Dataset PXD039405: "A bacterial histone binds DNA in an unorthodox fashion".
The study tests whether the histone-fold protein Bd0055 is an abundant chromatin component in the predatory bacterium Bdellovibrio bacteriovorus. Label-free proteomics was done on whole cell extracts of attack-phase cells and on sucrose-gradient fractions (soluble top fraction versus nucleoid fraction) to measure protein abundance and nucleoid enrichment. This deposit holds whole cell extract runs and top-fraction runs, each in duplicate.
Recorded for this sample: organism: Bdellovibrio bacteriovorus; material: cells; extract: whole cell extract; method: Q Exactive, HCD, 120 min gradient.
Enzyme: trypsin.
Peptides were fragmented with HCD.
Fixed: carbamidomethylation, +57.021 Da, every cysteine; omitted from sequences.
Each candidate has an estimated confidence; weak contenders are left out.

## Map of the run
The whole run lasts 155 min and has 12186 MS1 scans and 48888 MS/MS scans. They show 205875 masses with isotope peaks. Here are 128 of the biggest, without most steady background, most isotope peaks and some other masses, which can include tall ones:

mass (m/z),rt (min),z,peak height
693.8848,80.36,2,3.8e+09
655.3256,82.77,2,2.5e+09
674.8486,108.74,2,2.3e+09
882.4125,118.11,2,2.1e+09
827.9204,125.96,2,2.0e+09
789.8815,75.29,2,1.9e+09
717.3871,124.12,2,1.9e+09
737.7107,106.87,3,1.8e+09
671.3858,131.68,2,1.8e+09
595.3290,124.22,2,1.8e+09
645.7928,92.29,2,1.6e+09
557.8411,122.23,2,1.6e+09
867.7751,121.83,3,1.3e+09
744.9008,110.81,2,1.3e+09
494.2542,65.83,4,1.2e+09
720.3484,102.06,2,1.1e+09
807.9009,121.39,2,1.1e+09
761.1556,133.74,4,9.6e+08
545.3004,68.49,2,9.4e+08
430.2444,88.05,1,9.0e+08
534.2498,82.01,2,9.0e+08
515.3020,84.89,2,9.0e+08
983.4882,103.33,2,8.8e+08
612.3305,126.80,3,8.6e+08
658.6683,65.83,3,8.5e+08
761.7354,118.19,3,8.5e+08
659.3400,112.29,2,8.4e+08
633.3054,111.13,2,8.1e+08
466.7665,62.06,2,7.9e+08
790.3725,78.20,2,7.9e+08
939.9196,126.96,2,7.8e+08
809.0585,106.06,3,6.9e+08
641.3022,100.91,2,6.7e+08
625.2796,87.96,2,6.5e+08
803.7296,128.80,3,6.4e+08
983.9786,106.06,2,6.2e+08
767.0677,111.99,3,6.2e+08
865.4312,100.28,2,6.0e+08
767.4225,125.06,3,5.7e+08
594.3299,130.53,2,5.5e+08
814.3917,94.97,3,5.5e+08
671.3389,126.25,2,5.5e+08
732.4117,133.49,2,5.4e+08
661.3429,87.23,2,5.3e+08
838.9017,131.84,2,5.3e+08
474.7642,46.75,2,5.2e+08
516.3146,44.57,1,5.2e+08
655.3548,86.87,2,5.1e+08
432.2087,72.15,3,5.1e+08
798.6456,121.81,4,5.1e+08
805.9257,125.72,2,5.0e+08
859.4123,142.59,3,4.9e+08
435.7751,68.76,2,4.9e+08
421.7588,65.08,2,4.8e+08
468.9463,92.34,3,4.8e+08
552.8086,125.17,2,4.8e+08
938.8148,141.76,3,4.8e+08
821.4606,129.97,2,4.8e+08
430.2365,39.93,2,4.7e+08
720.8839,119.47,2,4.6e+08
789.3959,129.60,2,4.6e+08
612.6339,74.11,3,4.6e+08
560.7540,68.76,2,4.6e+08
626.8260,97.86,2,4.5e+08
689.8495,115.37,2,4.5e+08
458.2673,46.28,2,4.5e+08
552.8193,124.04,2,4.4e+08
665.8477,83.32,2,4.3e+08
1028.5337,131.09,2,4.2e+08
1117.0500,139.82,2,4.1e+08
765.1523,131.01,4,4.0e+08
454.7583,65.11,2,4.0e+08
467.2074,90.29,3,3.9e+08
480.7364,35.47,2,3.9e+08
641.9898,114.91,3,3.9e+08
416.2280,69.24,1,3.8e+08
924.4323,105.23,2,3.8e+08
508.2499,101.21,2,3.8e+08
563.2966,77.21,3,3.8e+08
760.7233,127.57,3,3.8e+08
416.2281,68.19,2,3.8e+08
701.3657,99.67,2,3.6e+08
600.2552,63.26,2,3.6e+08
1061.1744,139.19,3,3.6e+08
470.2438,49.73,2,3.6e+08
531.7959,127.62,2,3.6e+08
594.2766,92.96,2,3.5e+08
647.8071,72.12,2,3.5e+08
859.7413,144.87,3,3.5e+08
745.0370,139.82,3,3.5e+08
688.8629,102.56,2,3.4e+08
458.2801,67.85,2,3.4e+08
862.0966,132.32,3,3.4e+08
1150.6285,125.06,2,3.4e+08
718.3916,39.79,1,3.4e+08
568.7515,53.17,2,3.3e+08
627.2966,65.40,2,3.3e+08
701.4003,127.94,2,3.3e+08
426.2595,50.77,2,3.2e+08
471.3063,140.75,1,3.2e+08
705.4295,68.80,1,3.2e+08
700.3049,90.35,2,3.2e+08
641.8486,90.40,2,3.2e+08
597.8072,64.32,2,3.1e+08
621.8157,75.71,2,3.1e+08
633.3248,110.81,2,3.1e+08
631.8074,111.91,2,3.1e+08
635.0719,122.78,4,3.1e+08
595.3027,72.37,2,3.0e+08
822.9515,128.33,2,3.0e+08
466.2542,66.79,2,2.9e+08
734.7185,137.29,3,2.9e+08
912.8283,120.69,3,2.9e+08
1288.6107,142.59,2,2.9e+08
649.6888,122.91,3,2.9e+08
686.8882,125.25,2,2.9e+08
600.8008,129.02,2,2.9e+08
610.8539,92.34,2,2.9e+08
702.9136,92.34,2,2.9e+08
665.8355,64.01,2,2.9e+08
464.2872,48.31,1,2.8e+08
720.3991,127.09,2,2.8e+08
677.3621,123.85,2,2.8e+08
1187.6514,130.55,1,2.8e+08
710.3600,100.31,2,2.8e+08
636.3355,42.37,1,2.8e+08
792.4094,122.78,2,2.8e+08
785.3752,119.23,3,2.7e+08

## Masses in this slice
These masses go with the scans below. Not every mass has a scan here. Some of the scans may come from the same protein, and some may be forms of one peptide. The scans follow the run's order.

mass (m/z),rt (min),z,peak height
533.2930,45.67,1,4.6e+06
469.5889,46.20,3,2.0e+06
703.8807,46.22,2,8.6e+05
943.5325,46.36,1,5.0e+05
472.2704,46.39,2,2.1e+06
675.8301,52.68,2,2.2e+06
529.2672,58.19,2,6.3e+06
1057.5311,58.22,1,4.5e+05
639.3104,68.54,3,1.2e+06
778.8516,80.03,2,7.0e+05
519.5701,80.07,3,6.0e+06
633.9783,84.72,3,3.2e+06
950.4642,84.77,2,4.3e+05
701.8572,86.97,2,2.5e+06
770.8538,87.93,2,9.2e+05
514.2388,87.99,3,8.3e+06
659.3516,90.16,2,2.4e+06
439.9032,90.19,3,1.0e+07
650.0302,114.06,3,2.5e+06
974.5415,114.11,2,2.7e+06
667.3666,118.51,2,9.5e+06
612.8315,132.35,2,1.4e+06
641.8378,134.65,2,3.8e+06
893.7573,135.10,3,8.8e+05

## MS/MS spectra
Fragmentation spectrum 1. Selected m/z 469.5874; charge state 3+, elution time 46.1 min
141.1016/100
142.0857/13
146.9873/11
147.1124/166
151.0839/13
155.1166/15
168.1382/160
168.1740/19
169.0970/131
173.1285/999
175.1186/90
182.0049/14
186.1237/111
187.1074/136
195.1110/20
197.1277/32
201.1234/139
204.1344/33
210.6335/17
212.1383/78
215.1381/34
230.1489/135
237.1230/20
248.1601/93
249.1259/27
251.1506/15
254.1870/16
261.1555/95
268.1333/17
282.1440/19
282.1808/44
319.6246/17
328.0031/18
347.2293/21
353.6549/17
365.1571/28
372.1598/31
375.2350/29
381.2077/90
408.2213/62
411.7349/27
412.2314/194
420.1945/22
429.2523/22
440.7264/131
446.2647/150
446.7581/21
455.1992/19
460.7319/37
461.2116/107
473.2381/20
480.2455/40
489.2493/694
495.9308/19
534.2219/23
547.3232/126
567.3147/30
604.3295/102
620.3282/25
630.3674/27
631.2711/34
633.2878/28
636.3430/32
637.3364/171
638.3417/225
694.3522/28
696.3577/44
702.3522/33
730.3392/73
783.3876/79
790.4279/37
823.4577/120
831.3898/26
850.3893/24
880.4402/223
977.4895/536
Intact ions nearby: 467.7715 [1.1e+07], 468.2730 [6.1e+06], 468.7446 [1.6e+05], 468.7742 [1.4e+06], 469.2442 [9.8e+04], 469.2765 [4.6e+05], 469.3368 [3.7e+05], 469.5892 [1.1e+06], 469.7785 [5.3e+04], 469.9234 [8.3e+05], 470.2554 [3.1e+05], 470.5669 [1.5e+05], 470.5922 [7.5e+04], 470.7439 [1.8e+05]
Best candidate: TVTKPPSEGYVTK
Reliability: very high
Marked peaks: 147.1124 -> y1 | 173.1285 -> a2 | 195.1110 -> int(PP) | 201.1234 -> b2 | 230.1489 -> y2-H2O | 248.1601 -> y2 | 282.1440 -> int(PPS) | 347.2293 -> y3 | 440.7264 -> y8++ | 480.2455 -> y9-H2O++ | 489.2493 -> y9++ | 534.2219 -> int(PSEGY) | 567.3147 -> y5 | 631.2711 -> int(PPSEGY) | 633.2878 -> int(PSEGYV) | 696.3577 -> y6 | 783.3876 -> y7 | 880.4402 -> y8 | 977.4895 -> y9

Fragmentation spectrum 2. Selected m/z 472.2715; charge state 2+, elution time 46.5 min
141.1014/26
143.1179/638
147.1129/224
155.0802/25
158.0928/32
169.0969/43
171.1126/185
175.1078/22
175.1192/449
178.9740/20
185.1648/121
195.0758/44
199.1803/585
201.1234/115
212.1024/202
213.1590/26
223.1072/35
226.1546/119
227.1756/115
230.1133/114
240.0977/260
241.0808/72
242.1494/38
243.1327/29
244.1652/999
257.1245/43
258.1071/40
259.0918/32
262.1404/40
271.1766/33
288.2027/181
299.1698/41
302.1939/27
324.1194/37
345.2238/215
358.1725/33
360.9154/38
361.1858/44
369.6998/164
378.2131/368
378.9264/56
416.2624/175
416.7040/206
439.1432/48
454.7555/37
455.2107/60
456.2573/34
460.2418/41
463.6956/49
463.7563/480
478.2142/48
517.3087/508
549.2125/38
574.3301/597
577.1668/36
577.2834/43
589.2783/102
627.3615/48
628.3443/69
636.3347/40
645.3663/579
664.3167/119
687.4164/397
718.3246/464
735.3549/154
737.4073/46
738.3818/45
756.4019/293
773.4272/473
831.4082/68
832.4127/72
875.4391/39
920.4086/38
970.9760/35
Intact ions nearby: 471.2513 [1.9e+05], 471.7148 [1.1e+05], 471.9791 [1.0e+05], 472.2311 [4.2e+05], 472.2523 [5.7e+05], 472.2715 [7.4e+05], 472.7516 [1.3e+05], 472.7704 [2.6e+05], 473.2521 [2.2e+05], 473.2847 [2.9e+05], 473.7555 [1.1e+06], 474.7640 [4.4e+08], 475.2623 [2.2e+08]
Best candidate: GLQQTQIR
Reliability: very high
Marked peaks: 143.1179 -> a2 | 158.0928 -> y1-NH3 | 171.1126 -> b2 | 175.1192 -> y1 | 271.1766 -> a3 | 288.2027 -> y2 | 299.1698 -> b3 | 358.1725 -> int(QQT) | 378.2131 -> y6-H2O++ | 416.2624 -> y3 | 463.7563 -> p-NH3++ | 517.3087 -> y4 | 627.3615 -> y5-H2O | 628.3443 -> y5-NH3 | 645.3663 -> y5 | 756.4019 -> y6-NH3 | 773.4272 -> y6

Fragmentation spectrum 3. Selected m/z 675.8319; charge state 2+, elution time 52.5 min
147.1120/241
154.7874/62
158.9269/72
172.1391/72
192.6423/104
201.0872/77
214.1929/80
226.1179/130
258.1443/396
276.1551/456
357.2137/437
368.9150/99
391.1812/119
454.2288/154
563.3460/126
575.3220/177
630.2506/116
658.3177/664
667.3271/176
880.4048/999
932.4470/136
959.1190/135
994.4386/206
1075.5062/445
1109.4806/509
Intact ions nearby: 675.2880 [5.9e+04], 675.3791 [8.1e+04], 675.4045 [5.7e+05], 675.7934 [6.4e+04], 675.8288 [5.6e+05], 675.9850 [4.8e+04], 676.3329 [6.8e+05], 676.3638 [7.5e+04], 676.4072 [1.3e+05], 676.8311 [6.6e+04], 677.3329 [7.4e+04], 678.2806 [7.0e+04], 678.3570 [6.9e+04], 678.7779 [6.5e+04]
Best candidate: KIDNPSSFADEK
Reliability: very high
Marked peaks: 147.1120 -> y1 | 214.1929 -> a2 | 258.1443 -> y2-H2O | 276.1551 -> y2 | 357.2137 -> b3 | 391.1812 -> y3 | 454.2288 -> b4-NH3 | 880.4048 -> y8 | 994.4386 -> y9 | 1075.5062 -> b10 | 1109.4806 -> y10

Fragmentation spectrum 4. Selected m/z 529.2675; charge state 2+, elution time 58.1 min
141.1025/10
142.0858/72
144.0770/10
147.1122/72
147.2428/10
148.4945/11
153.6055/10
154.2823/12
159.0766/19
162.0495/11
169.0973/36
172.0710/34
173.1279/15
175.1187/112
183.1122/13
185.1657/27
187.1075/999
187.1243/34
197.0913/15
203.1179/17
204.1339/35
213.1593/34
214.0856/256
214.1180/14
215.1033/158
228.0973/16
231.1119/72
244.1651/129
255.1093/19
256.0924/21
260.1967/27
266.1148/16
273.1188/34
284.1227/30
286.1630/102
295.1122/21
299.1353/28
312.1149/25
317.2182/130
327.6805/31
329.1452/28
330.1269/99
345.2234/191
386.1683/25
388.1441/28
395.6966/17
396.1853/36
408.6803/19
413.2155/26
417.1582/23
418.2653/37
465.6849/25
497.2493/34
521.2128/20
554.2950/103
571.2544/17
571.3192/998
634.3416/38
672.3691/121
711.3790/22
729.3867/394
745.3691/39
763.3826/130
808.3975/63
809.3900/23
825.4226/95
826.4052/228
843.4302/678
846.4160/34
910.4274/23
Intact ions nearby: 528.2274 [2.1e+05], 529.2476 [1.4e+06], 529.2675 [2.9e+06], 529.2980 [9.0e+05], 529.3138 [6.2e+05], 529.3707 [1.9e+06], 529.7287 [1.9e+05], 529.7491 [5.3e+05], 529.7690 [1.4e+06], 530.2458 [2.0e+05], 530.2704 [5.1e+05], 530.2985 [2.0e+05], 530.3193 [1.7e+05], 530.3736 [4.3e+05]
Best candidate: DVNGTPEGLR
Reliability: very high
Marked peaks: 144.0770 -> int(NG-CO) | 159.0766 -> int(GT) | 172.0710 -> int(NG) | 175.1187 -> y1 | 187.1075 -> a2 | 197.0913 -> b2-H2O | 214.1180 -> int(VN) | 215.1033 -> b2 | 255.1093 -> int(NGT-H2O) | 266.1148 -> int(PEG-H2O) | 273.1188 -> int(NGT) | 284.1227 -> int(PEG) | 286.1630 -> y5++ | 312.1149 -> b3-NH3 | 327.6805 -> y6-H2O++ | 329.1452 -> b3 | 345.2234 -> y3 | 386.1683 -> b4 | 413.2155 -> y8-H2O++ | 554.2950 -> y5-NH3 | 571.3192 -> y5 | 672.3691 -> y6 | 711.3790 -> y7-H2O | 729.3867 -> y7 | 825.4226 -> y8-H2O | 826.4052 -> y8-NH3 | 843.4302 -> y8

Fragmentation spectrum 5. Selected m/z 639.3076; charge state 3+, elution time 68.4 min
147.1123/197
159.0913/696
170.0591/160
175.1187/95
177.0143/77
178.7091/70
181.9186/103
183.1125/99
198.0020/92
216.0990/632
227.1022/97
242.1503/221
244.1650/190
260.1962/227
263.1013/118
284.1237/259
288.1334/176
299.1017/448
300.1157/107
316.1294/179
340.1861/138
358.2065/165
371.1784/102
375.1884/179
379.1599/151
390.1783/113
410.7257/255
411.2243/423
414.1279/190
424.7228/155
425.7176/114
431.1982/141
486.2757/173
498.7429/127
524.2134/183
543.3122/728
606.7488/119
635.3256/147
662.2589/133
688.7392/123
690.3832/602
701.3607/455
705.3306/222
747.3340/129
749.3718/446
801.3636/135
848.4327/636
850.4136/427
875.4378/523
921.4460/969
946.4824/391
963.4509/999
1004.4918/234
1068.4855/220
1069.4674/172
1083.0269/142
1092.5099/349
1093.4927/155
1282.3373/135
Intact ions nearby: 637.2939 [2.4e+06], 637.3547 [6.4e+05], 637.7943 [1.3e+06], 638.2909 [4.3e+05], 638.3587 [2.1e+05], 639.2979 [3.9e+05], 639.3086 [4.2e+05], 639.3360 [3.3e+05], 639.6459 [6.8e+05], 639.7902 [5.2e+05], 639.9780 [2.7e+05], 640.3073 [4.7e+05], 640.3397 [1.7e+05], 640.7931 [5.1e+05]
Best candidate: IQQHQNVM(ox)ACFGPELK
Reliability: very high
Marked peaks: 147.1123 -> y1 | 242.1503 -> b2 | 260.1962 -> y2 | 284.1237 -> int(GPE) | 340.1861 -> int(PEL) | 375.1884 -> b6++ | 424.7228 -> b7++ | 543.3122 -> y5 | 635.3256 -> b5 | 690.3832 -> y6 | 705.3306 -> y12++ | 749.3718 -> b6 | 848.4327 -> b7 | 850.4136 -> y7 | 921.4460 -> y8 | 1004.4918 -> y9-CH4SO | 1068.4855 -> y9

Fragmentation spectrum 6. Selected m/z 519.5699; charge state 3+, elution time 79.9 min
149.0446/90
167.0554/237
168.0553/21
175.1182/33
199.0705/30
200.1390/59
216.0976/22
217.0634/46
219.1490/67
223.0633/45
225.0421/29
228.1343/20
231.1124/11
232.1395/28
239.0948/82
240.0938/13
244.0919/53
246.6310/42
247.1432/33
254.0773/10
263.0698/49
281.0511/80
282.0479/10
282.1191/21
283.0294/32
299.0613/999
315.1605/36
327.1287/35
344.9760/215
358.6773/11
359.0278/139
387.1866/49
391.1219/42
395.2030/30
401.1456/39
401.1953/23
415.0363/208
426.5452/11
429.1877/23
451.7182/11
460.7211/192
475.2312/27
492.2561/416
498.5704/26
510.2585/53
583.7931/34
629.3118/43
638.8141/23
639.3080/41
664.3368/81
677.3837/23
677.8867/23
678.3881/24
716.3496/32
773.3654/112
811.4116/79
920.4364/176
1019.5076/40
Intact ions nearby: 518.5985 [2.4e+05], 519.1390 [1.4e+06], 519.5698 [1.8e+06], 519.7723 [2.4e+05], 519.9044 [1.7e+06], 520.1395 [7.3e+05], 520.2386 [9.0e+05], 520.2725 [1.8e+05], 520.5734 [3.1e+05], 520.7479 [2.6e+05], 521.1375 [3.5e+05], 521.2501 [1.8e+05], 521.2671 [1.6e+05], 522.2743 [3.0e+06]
Best candidate: M(ox)DQFVFGSHPYGR
Reliability: very high
Marked peaks: 175.1182 -> y1 | 199.0705 -> b2-CH4SO | 232.1395 -> y2 | 246.6310 -> y4++ | 263.0698 -> b2 | 282.1191 -> int(GSH) | 315.1605 -> y5++ | 327.1287 -> b3-CH4SO | 358.6773 -> y6++ | 387.1866 -> y7++ | 391.1219 -> b3 | 395.2030 -> y3 | 429.1877 -> int(FGSH) | 451.7182 -> y8-H2O++ | 460.7211 -> y8++ | 475.2312 -> y4-NH3 | 492.2561 -> y4 | 510.2585 -> y9++ | 583.7931 -> y10++ | 629.3118 -> y5 | 638.8141 -> y11-H2O++ | 639.3080 -> y11-NH3++ | 716.3496 -> y6 | 773.3654 -> y7 | 920.4364 -> y8 | 1019.5076 -> y9

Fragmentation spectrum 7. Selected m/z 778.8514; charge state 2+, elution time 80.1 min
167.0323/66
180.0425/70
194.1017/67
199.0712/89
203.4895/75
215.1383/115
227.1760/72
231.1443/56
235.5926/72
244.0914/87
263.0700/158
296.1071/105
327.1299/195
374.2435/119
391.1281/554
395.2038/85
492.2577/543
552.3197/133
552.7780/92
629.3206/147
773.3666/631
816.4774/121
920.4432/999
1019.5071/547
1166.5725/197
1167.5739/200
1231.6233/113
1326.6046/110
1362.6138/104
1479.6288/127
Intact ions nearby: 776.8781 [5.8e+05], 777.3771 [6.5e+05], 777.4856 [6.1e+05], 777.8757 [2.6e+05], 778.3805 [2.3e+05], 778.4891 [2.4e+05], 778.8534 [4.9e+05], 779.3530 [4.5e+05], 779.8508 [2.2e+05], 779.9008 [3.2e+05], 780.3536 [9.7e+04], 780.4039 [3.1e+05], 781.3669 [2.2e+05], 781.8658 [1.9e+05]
Same neutral mass as scan 6, in a different charge state and at about the same time. The peaks in common include scan 6's b2, b3, y3, y4, y5, y7, y8 and y9.
Best candidate: M(ox)DQFVFGSHPYGR
Reliability: very high
Marked peaks: 199.0712 -> b2-CH4SO | 244.0914 -> int(DQ) | 263.0700 -> b2 | 327.1299 -> b3-CH4SO | 391.1281 -> b3 | 395.2038 -> y3 | 492.2577 -> y4 | 629.3206 -> y5 | 773.3666 -> y7 | 920.4432 -> y8 | 1019.5071 -> y9 | 1166.5725 -> y10 | 1167.5739 -> y10 isotope

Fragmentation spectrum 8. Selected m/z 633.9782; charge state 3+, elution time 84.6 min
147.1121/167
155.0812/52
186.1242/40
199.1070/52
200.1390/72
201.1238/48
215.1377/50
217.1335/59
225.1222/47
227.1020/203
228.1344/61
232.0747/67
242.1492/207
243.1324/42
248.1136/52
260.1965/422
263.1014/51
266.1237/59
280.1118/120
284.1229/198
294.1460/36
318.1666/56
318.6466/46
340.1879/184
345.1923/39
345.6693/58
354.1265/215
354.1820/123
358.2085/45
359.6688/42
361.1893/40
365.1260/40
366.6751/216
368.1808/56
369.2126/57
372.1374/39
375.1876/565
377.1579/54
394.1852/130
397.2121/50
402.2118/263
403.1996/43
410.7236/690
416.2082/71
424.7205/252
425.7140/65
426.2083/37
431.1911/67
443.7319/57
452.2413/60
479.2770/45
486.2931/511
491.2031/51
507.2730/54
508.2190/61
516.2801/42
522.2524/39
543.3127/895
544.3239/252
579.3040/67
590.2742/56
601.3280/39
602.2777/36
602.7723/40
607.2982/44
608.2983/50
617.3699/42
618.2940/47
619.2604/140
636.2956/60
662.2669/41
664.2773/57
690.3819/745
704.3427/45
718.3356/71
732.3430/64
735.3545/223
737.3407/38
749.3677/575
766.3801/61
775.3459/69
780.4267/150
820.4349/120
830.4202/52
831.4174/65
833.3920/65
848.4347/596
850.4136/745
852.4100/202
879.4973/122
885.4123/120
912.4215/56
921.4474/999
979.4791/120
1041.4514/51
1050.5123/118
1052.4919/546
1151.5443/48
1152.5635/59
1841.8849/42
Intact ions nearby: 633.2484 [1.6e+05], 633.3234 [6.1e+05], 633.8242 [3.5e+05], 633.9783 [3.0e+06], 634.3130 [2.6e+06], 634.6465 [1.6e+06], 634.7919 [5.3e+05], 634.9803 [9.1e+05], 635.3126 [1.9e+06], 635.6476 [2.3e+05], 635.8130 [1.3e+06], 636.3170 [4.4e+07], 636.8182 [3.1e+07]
Relative to scan 5, the neutral mass is about 15.99 Da lighter. Shared peaks include scan 5's b7, b7++, y1, y2, y5, y6, y7 and y8. Shifted by that mass: that scan's y9 to 1052.4919.
Best candidate: IQQHQNVMACFGPELK
Reliability: very high
Marked peaks: 147.1121 -> y1 | 155.0812 -> int(GP) | 199.1070 -> int(PE-CO) | 215.1377 -> int(EL-CO) | 225.1222 -> b2-NH3 | 227.1020 -> int(PE) | 232.0747 -> int(AC) | 242.1492 -> b2 | 243.1324 -> int(EL) | 260.1965 -> y2 | 266.1237 -> int(QH) | 284.1229 -> int(GPE) | 318.1666 -> b5++ | 340.1879 -> int(PEL) | 365.1260 -> int(CFG) | 366.6751 -> b6-NH3++ | 375.1876 -> b6++ | 394.1852 -> int(QQH) | 416.2082 -> b7-NH3++ | 424.7205 -> b7++ | 425.7140 -> y7++ | 431.1911 -> int(FGPE) | 486.2931 -> y4 | 543.3127 -> y5 | 618.2940 -> b5-NH3 | 690.3819 -> y6 | 732.3430 -> b6-NH3 | 749.3677 -> b6 | 830.4202 -> b7-H2O | 831.4174 -> b7-NH3 | 833.3920 -> y7-NH3 | 848.4347 -> b7 | 850.4136 -> y7 | 885.4123 -> y15-NH3++ | 921.4474 -> y8 | 979.4791 -> b8 | 1050.5123 -> b9 | 1052.4919 -> y9

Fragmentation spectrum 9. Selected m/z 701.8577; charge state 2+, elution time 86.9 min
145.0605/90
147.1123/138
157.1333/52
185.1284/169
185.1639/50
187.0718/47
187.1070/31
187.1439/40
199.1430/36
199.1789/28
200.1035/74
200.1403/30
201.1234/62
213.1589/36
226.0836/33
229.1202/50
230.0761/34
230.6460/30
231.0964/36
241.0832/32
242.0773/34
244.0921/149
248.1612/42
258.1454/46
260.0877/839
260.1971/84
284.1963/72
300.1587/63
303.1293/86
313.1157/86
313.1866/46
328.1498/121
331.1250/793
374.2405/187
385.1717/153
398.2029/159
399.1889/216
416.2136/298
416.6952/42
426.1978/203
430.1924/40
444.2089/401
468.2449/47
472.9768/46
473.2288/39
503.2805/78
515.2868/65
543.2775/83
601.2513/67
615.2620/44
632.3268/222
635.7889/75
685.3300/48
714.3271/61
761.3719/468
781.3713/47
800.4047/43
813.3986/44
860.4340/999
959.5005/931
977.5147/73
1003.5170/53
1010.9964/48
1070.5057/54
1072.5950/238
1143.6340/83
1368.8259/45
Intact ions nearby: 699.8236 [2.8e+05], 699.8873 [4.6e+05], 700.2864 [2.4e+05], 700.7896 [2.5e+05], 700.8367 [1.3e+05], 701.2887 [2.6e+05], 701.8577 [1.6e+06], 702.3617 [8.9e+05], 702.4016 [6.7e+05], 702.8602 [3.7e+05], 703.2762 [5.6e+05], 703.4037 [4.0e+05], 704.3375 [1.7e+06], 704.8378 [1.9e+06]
Best candidate: SGDALVVEEENLK
Reliability: very high
Marked peaks: 145.0605 -> b2 | 147.1123 -> y1 | 157.1333 -> int(AL-CO) | 185.1284 -> int(AL) | 185.1639 -> int(LV-CO) | 187.0718 -> int(DA) | 199.1430 -> int(VV) | 201.1234 -> int(VE-CO) | 213.1589 -> int(LV) | 226.0836 -> int(EN-H2O) | 229.1202 -> int(VE) | 242.0773 -> b3-H2O | 244.0921 -> int(EN) | 260.0877 -> b3 | 260.1971 -> y2 | 284.1963 -> int(ALV) | 303.1293 -> a4 | 313.1157 -> b4-H2O | 331.1250 -> b4 | 374.2405 -> y3 | 416.2136 -> a5 | 426.1978 -> b5-H2O | 444.2089 -> b5 | 503.2805 -> y4 | 543.2775 -> b6 | 632.3268 -> y5 | 761.3719 -> y6 | 860.4340 -> y7 | 959.5005 -> y8 | 1072.5950 -> y9 | 1143.6340 -> y10

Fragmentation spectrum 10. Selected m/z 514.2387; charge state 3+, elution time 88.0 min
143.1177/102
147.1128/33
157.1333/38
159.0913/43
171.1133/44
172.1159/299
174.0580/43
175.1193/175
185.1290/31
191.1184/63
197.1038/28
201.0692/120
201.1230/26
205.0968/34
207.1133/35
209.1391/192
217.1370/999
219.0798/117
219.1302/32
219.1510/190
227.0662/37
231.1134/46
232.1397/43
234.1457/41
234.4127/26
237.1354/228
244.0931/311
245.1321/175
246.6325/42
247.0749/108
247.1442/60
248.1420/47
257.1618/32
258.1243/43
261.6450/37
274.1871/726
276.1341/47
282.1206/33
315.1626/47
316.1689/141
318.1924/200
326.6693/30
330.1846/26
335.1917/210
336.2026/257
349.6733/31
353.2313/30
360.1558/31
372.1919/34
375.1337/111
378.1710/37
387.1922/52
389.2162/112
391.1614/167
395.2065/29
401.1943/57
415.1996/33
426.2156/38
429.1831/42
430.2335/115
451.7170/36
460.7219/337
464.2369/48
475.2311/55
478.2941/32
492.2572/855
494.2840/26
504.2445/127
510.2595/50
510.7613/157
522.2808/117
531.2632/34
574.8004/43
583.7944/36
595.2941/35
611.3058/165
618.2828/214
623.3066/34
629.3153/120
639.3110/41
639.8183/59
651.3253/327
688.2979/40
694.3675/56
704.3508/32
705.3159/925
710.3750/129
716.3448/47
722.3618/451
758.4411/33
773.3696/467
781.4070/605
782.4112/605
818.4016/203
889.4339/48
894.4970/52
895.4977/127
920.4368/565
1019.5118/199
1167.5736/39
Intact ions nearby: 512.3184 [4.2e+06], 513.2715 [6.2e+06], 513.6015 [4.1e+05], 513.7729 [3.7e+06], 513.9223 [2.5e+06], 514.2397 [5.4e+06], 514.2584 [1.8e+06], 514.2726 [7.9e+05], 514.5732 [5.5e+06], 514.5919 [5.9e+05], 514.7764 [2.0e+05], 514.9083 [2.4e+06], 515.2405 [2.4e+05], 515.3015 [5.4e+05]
Against scan 6, this peptide measures about 15.99 Da lighter. Recurring here: that scan's y6, y7, y7++, y8, y8++, y9, y9++ and y10++. Moved by the same mass: that scan's b2 to 247.0749, b3 to 375.1337.
Best candidate: MDQFVFGSHPYGR
Reliability: very high
Marked peaks: 175.1193 -> y1 | 219.0798 -> a2 | 232.1397 -> y2 | 246.6325 -> y4++ | 247.0749 -> b2 | 282.1206 -> int(GSH) | 315.1626 -> y5++ | 349.6733 -> y6-H2O++ | 375.1337 -> b3 | 387.1922 -> y7++ | 391.1614 -> int(DQF) | 395.2065 -> y3 | 451.7170 -> y8-H2O++ | 460.7219 -> y8++ | 475.2311 -> y4-NH3 | 492.2572 -> y4 | 510.2595 -> y9++ | 583.7944 -> y10++ | 629.3153 -> y5 | 639.3110 -> y11-NH3++ | 639.8183 -> y11-NH3++ isotope | 716.3448 -> y6 | 773.3696 -> y7 | 920.4368 -> y8 | 1019.5118 -> y9
Probably mixed in: HVVWEALSNDDVR (3+), giving 237.1354 -> b2 | 274.1871 -> y2 | 336.2026 -> b3 | 389.2162 -> y3 | 504.2445 -> y4 | 522.2808 -> b4 | 618.2828 -> y5 | 651.3253 -> b5 | 705.3159 -> y6 | 722.3618 -> b6 | 818.4016 -> y7 | 889.4339 -> y8

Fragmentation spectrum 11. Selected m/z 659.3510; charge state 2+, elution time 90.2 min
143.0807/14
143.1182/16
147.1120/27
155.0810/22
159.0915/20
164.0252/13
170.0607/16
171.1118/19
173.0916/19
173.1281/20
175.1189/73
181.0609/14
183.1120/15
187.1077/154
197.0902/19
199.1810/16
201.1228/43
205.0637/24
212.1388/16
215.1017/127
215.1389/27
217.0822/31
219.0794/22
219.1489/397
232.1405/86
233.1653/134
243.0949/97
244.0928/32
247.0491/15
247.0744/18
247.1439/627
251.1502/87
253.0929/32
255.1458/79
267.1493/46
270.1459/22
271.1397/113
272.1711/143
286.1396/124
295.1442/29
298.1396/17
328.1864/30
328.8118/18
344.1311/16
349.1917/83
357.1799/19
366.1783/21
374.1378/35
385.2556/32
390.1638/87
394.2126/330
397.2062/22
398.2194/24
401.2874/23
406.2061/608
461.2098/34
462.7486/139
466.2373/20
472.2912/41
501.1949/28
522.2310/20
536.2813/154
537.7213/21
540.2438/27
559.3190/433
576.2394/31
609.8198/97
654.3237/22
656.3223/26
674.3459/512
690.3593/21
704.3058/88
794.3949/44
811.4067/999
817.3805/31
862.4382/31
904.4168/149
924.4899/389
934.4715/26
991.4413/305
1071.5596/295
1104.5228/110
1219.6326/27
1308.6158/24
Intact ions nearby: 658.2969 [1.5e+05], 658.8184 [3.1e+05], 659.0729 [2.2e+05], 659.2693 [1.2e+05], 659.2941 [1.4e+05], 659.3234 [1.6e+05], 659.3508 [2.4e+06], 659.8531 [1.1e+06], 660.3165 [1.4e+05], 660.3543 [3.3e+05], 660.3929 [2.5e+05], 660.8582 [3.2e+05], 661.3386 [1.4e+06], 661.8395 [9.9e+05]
Best candidate: VFFIHDSSLPR
Reliability: very high
Marked peaks: 173.1281 -> int(SL-CO) | 175.1189 -> y1 | 183.1120 -> int(SL-H2O) | 201.1228 -> int(SL) | 219.1489 -> a2 | 247.1439 -> b2 | 251.1502 -> int(IH) | 253.0929 -> int(HD) | 255.1458 -> y2-NH3 | 267.1493 -> int(FF-CO) | 272.1711 -> y2 | 295.1442 -> int(FF) | 366.1783 -> int(IHD) | 385.2556 -> y3 | 394.2126 -> b3 | 398.2194 -> int(FIH) | 406.2061 -> y7++ | 462.7486 -> y8++ | 472.2912 -> y4 | 536.2813 -> y9++ | 559.3190 -> y5 | 609.8198 -> y10++ | 674.3459 -> y6 | 811.4067 -> y7 | 924.4899 -> y8 | 1071.5596 -> y9

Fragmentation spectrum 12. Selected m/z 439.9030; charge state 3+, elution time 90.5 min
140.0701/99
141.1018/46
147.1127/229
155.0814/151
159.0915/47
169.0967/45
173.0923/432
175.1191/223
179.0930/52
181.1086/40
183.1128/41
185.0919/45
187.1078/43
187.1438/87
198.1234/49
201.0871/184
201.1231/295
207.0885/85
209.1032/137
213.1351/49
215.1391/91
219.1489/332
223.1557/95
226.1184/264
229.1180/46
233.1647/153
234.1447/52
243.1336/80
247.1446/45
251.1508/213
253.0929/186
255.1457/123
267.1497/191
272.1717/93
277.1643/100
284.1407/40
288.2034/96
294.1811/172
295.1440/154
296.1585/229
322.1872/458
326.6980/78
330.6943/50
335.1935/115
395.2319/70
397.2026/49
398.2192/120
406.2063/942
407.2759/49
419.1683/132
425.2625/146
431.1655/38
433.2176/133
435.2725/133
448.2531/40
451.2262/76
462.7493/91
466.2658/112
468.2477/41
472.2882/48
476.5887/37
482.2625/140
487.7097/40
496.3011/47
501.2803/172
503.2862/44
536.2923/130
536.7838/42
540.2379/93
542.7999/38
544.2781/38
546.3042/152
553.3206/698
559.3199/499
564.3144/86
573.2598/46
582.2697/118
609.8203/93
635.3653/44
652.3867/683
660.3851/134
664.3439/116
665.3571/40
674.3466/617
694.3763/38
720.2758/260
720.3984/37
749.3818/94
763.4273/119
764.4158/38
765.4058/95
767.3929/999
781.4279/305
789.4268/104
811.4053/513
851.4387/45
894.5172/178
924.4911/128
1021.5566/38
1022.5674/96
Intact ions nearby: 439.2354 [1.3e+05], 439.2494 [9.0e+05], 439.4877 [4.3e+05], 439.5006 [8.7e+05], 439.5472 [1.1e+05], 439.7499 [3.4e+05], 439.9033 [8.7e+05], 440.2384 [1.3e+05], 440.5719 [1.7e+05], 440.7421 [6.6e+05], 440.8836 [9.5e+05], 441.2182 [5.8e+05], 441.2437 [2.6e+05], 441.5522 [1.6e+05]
Same neutral mass as scan 11, in a different charge state and at about the same time. Shared peaks include that scan's y4, y5, y6, y7, y7++, y8, y8++ and y10++.
Best candidate: VFFIHDSSLPR
Reliability: very high
Marked peaks: 175.1191 -> y1 | 219.1489 -> a2 | 247.1446 -> b2 | 255.1457 -> y2-NH3 | 272.1717 -> y2 | 397.2026 -> y7-H2O++ | 398.2192 -> int(FIH) | 406.2063 -> y7++ | 462.7493 -> y8++ | 472.2882 -> y4 | 559.3199 -> y5 | 609.8203 -> y10++ | 674.3466 -> y6 | 811.4053 -> y7 | 924.4911 -> y8
Probably mixed in: AELAHLPQLEVGAHLR (4+), giving 201.0871 -> b2 | 288.2034 -> y2 | 425.2625 -> y3 | 496.3011 -> y4 | 553.3206 -> y5 | 652.3867 -> y6 | 781.4279 -> y7 | 894.5172 -> y8

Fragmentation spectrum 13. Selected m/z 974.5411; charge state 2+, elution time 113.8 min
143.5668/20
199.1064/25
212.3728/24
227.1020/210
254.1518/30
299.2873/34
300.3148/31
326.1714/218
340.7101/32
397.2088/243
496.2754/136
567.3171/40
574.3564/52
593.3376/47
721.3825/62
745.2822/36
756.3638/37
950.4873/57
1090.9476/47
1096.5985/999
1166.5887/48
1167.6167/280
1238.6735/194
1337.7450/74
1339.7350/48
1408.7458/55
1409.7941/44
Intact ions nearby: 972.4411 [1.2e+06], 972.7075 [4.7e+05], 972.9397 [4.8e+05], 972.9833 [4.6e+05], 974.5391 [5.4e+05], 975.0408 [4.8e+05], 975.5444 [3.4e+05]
Best candidate: TIPEVAVAAPPVNDSLQVK
Reliability: high
Marked peaks: 199.1064 -> int(PE-CO) | 227.1020 -> int(PE) | 326.1714 -> int(PEV) | 397.2088 -> int(PEVA) | 496.2754 -> int(PEVAV) | 567.3171 -> int(PEVAVA) | 574.3564 -> y5 | 1096.5985 -> y10 | 1238.6735 -> y12 | 1337.7450 -> y13

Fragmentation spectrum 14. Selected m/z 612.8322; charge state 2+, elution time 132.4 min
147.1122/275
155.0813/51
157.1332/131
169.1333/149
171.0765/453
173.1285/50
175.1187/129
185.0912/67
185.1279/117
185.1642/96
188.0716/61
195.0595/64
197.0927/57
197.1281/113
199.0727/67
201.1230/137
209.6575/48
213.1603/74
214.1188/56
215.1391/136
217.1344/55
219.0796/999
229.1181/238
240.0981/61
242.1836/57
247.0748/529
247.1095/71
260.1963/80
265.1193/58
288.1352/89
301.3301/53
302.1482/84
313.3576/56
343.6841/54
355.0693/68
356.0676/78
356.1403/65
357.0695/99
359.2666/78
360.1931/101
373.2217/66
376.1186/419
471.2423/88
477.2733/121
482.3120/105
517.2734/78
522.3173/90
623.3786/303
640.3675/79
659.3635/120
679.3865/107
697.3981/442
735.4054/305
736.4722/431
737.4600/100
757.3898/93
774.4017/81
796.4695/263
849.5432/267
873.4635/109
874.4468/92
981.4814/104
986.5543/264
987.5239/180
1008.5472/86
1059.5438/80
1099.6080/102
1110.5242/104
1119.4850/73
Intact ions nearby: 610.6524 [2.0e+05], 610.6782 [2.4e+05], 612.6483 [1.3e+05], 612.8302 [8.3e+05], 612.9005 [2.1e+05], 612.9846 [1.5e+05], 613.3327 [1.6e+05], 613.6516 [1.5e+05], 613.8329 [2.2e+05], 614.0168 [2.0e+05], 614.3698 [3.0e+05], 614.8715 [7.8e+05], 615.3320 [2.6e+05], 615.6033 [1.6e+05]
Best candidate: DMEIITYVLK
Reliability: very high
Marked peaks: 147.1122 -> y1 | 219.0796 -> a2 | 247.0748 -> b2 | 260.1963 -> y2 | 359.2666 -> y3 | 376.1186 -> b3 | 477.2733 -> int(ITYV) | 623.3786 -> y5 | 736.4722 -> y6 | 849.5432 -> y7

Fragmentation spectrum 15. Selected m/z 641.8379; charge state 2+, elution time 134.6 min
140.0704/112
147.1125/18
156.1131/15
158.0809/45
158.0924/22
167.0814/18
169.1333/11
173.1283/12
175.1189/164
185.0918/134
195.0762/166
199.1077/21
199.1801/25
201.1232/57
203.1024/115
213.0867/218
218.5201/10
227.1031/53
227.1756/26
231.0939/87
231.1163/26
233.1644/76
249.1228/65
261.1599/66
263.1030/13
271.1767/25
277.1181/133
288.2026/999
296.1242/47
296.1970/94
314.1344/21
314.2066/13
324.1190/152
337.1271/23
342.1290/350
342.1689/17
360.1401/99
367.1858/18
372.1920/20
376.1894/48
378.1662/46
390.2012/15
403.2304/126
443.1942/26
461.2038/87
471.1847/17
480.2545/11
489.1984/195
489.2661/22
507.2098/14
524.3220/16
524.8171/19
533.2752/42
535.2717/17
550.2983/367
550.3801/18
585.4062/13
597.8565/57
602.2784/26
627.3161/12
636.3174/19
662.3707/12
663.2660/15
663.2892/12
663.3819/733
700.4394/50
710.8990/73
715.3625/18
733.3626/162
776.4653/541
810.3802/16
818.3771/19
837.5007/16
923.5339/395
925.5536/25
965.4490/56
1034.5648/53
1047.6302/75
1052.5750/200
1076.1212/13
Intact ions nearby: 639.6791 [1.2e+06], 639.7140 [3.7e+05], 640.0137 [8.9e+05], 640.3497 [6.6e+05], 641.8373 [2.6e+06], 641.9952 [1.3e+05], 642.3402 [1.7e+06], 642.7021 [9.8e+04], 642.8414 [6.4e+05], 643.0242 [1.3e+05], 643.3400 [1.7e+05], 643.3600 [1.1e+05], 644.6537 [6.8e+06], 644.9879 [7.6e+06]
Best candidate: ETEFLLFDLR
Reliability: very high
Marked peaks: 158.0924 -> y1-NH3 | 175.1189 -> y1 | 199.1801 -> int(LL-CO) | 203.1024 -> a2 | 213.0867 -> b2-H2O | 227.1756 -> int(LL) | 233.1644 -> int(FL-CO) | 249.1228 -> int(EF-CO) | 261.1599 -> int(FL) | 263.1030 -> int(FD) | 271.1767 -> y2-NH3 | 277.1181 -> int(EF) | 288.2026 -> y2 | 342.1290 -> b3-H2O | 360.1401 -> b3 | 372.1920 -> int(EFL-H2O) | 376.1894 -> int(LFD) | 378.1662 -> int(TEF) | 390.2012 -> int(EFL) | 403.2304 -> y3 | 489.1984 -> b4-H2O | 507.2098 -> b4 | 533.2752 -> y4-NH3 | 550.2983 -> y4 | 602.2784 -> b5-H2O | 663.3819 -> y5 | 715.3625 -> b6-H2O | 776.4653 -> y6 | 923.5339 -> y7 | 1034.5648 -> y8-H2O | 1052.5750 -> y8

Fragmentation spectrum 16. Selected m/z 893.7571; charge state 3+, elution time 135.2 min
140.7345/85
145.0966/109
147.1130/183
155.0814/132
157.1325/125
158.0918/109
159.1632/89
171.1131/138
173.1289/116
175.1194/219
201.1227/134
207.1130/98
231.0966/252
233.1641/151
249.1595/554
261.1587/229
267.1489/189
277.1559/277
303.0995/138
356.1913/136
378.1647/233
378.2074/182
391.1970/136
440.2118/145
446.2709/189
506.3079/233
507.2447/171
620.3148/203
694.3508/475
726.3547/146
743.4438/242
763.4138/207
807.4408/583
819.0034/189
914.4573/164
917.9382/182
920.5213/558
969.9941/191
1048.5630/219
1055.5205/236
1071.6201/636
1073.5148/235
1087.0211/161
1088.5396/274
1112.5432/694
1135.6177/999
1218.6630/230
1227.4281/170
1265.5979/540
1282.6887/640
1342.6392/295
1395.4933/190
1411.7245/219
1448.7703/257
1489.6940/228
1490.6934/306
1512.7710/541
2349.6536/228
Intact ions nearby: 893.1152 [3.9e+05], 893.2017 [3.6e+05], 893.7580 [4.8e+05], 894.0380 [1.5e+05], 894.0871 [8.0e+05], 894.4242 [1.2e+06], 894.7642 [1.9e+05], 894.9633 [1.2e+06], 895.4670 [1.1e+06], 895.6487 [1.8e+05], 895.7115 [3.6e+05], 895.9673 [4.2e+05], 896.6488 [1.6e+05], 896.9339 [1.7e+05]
Best candidate: INQDADLYASVFTEGYEQEFALR
Reliability: high
Marked peaks: 158.0918 -> y1-NH3 | 175.1194 -> y1 | 356.1913 -> b3 | 506.3079 -> y4 | 763.4138 -> y6 | 1055.5205 -> y8 | 1112.5432 -> y9 | 1342.6392 -> y11 | 1489.6940 -> y12 | 1490.6934 -> y12 isotope

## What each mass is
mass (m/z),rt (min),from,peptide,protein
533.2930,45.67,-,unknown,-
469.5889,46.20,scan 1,TVTKPPSEGYVTK,"Peptidase, M16 family (Q6MNZ4)"
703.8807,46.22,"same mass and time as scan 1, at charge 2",TVTKPPSEGYVTK,"Peptidase, M16 family (Q6MNZ4)"
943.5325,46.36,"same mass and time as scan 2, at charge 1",GLQQTQIR,"Peptidase, M16 family (Q6MNZ4)"
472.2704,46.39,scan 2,GLQQTQIR,"Peptidase, M16 family (Q6MNZ4)"
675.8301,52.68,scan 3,KIDNPSSFADEK,"Peptidase, M16 family (Q6MNZ4)"
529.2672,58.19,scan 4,DVNGTPEGLR,"Peptidase, M16 family (Q6MNZ4)"
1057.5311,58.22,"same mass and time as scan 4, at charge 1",DVNGTPEGLR,"Peptidase, M16 family (Q6MNZ4)"
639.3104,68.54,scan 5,IQQHQNVM(ox)ACFGPELK,BolA family transcriptional regulator (Q6MJ96)
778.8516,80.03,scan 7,M(ox)DQFVFGSHPYGR,"Peptidase, M16 family (Q6MNZ4)"
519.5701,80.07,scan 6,M(ox)DQFVFGSHPYGR,"Peptidase, M16 family (Q6MNZ4)"
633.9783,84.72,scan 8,IQQHQNVMACFGPELK,BolA family transcriptional regulator (Q6MJ96)
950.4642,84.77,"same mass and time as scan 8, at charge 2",IQQHQNVMACFGPELK,BolA family transcriptional regulator (Q6MJ96)
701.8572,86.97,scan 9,SGDALVVEEENLK,Putative Pirin-related protein (Q6MID5)
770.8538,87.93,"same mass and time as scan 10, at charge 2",MDQFVFGSHPYGR,"Peptidase, M16 family (Q6MNZ4)"
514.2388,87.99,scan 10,MDQFVFGSHPYGR,"Peptidase, M16 family (Q6MNZ4)"
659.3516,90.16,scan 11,VFFIHDSSLPR,"Peptidase, M16 family (Q6MNZ4)"
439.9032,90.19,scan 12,VFFIHDSSLPR,"Peptidase, M16 family (Q6MNZ4)"
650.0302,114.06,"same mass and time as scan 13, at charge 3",TIPEVAVAAPPVNDSLQVK,"Peptidase, M16 family (Q6MNZ4)"
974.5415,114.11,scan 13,TIPEVAVAAPPVNDSLQVK,"Peptidase, M16 family (Q6MNZ4)"
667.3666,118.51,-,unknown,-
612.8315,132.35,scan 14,DMEIITYVLK,Putative Pirin-related protein (Q6MID5)
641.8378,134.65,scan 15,ETEFLLFDLR,Putative Pirin-related protein (Q6MID5)
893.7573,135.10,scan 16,INQDADLYASVFTEGYEQEFALR,Putative Pirin-related protein (Q6MID5)

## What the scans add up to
- Scans 1, 2, 3, 4, 6, 7, 10, 11, 12 and 13: 7 peptides of Peptidase, M16 family (Bd1078, Q6MNZ4). These scans cover residues 27-39, 60-70, 177-211, 258-276 and 282-289 of its 473 residues.
- Scans 9, 14, 15 and 16: 4 peptides of Putative Pirin-related protein (Bd3227, Q6MID5). These scans cover residues 62-71, 160-182, 205-217 and 223-232 of its 232 residues.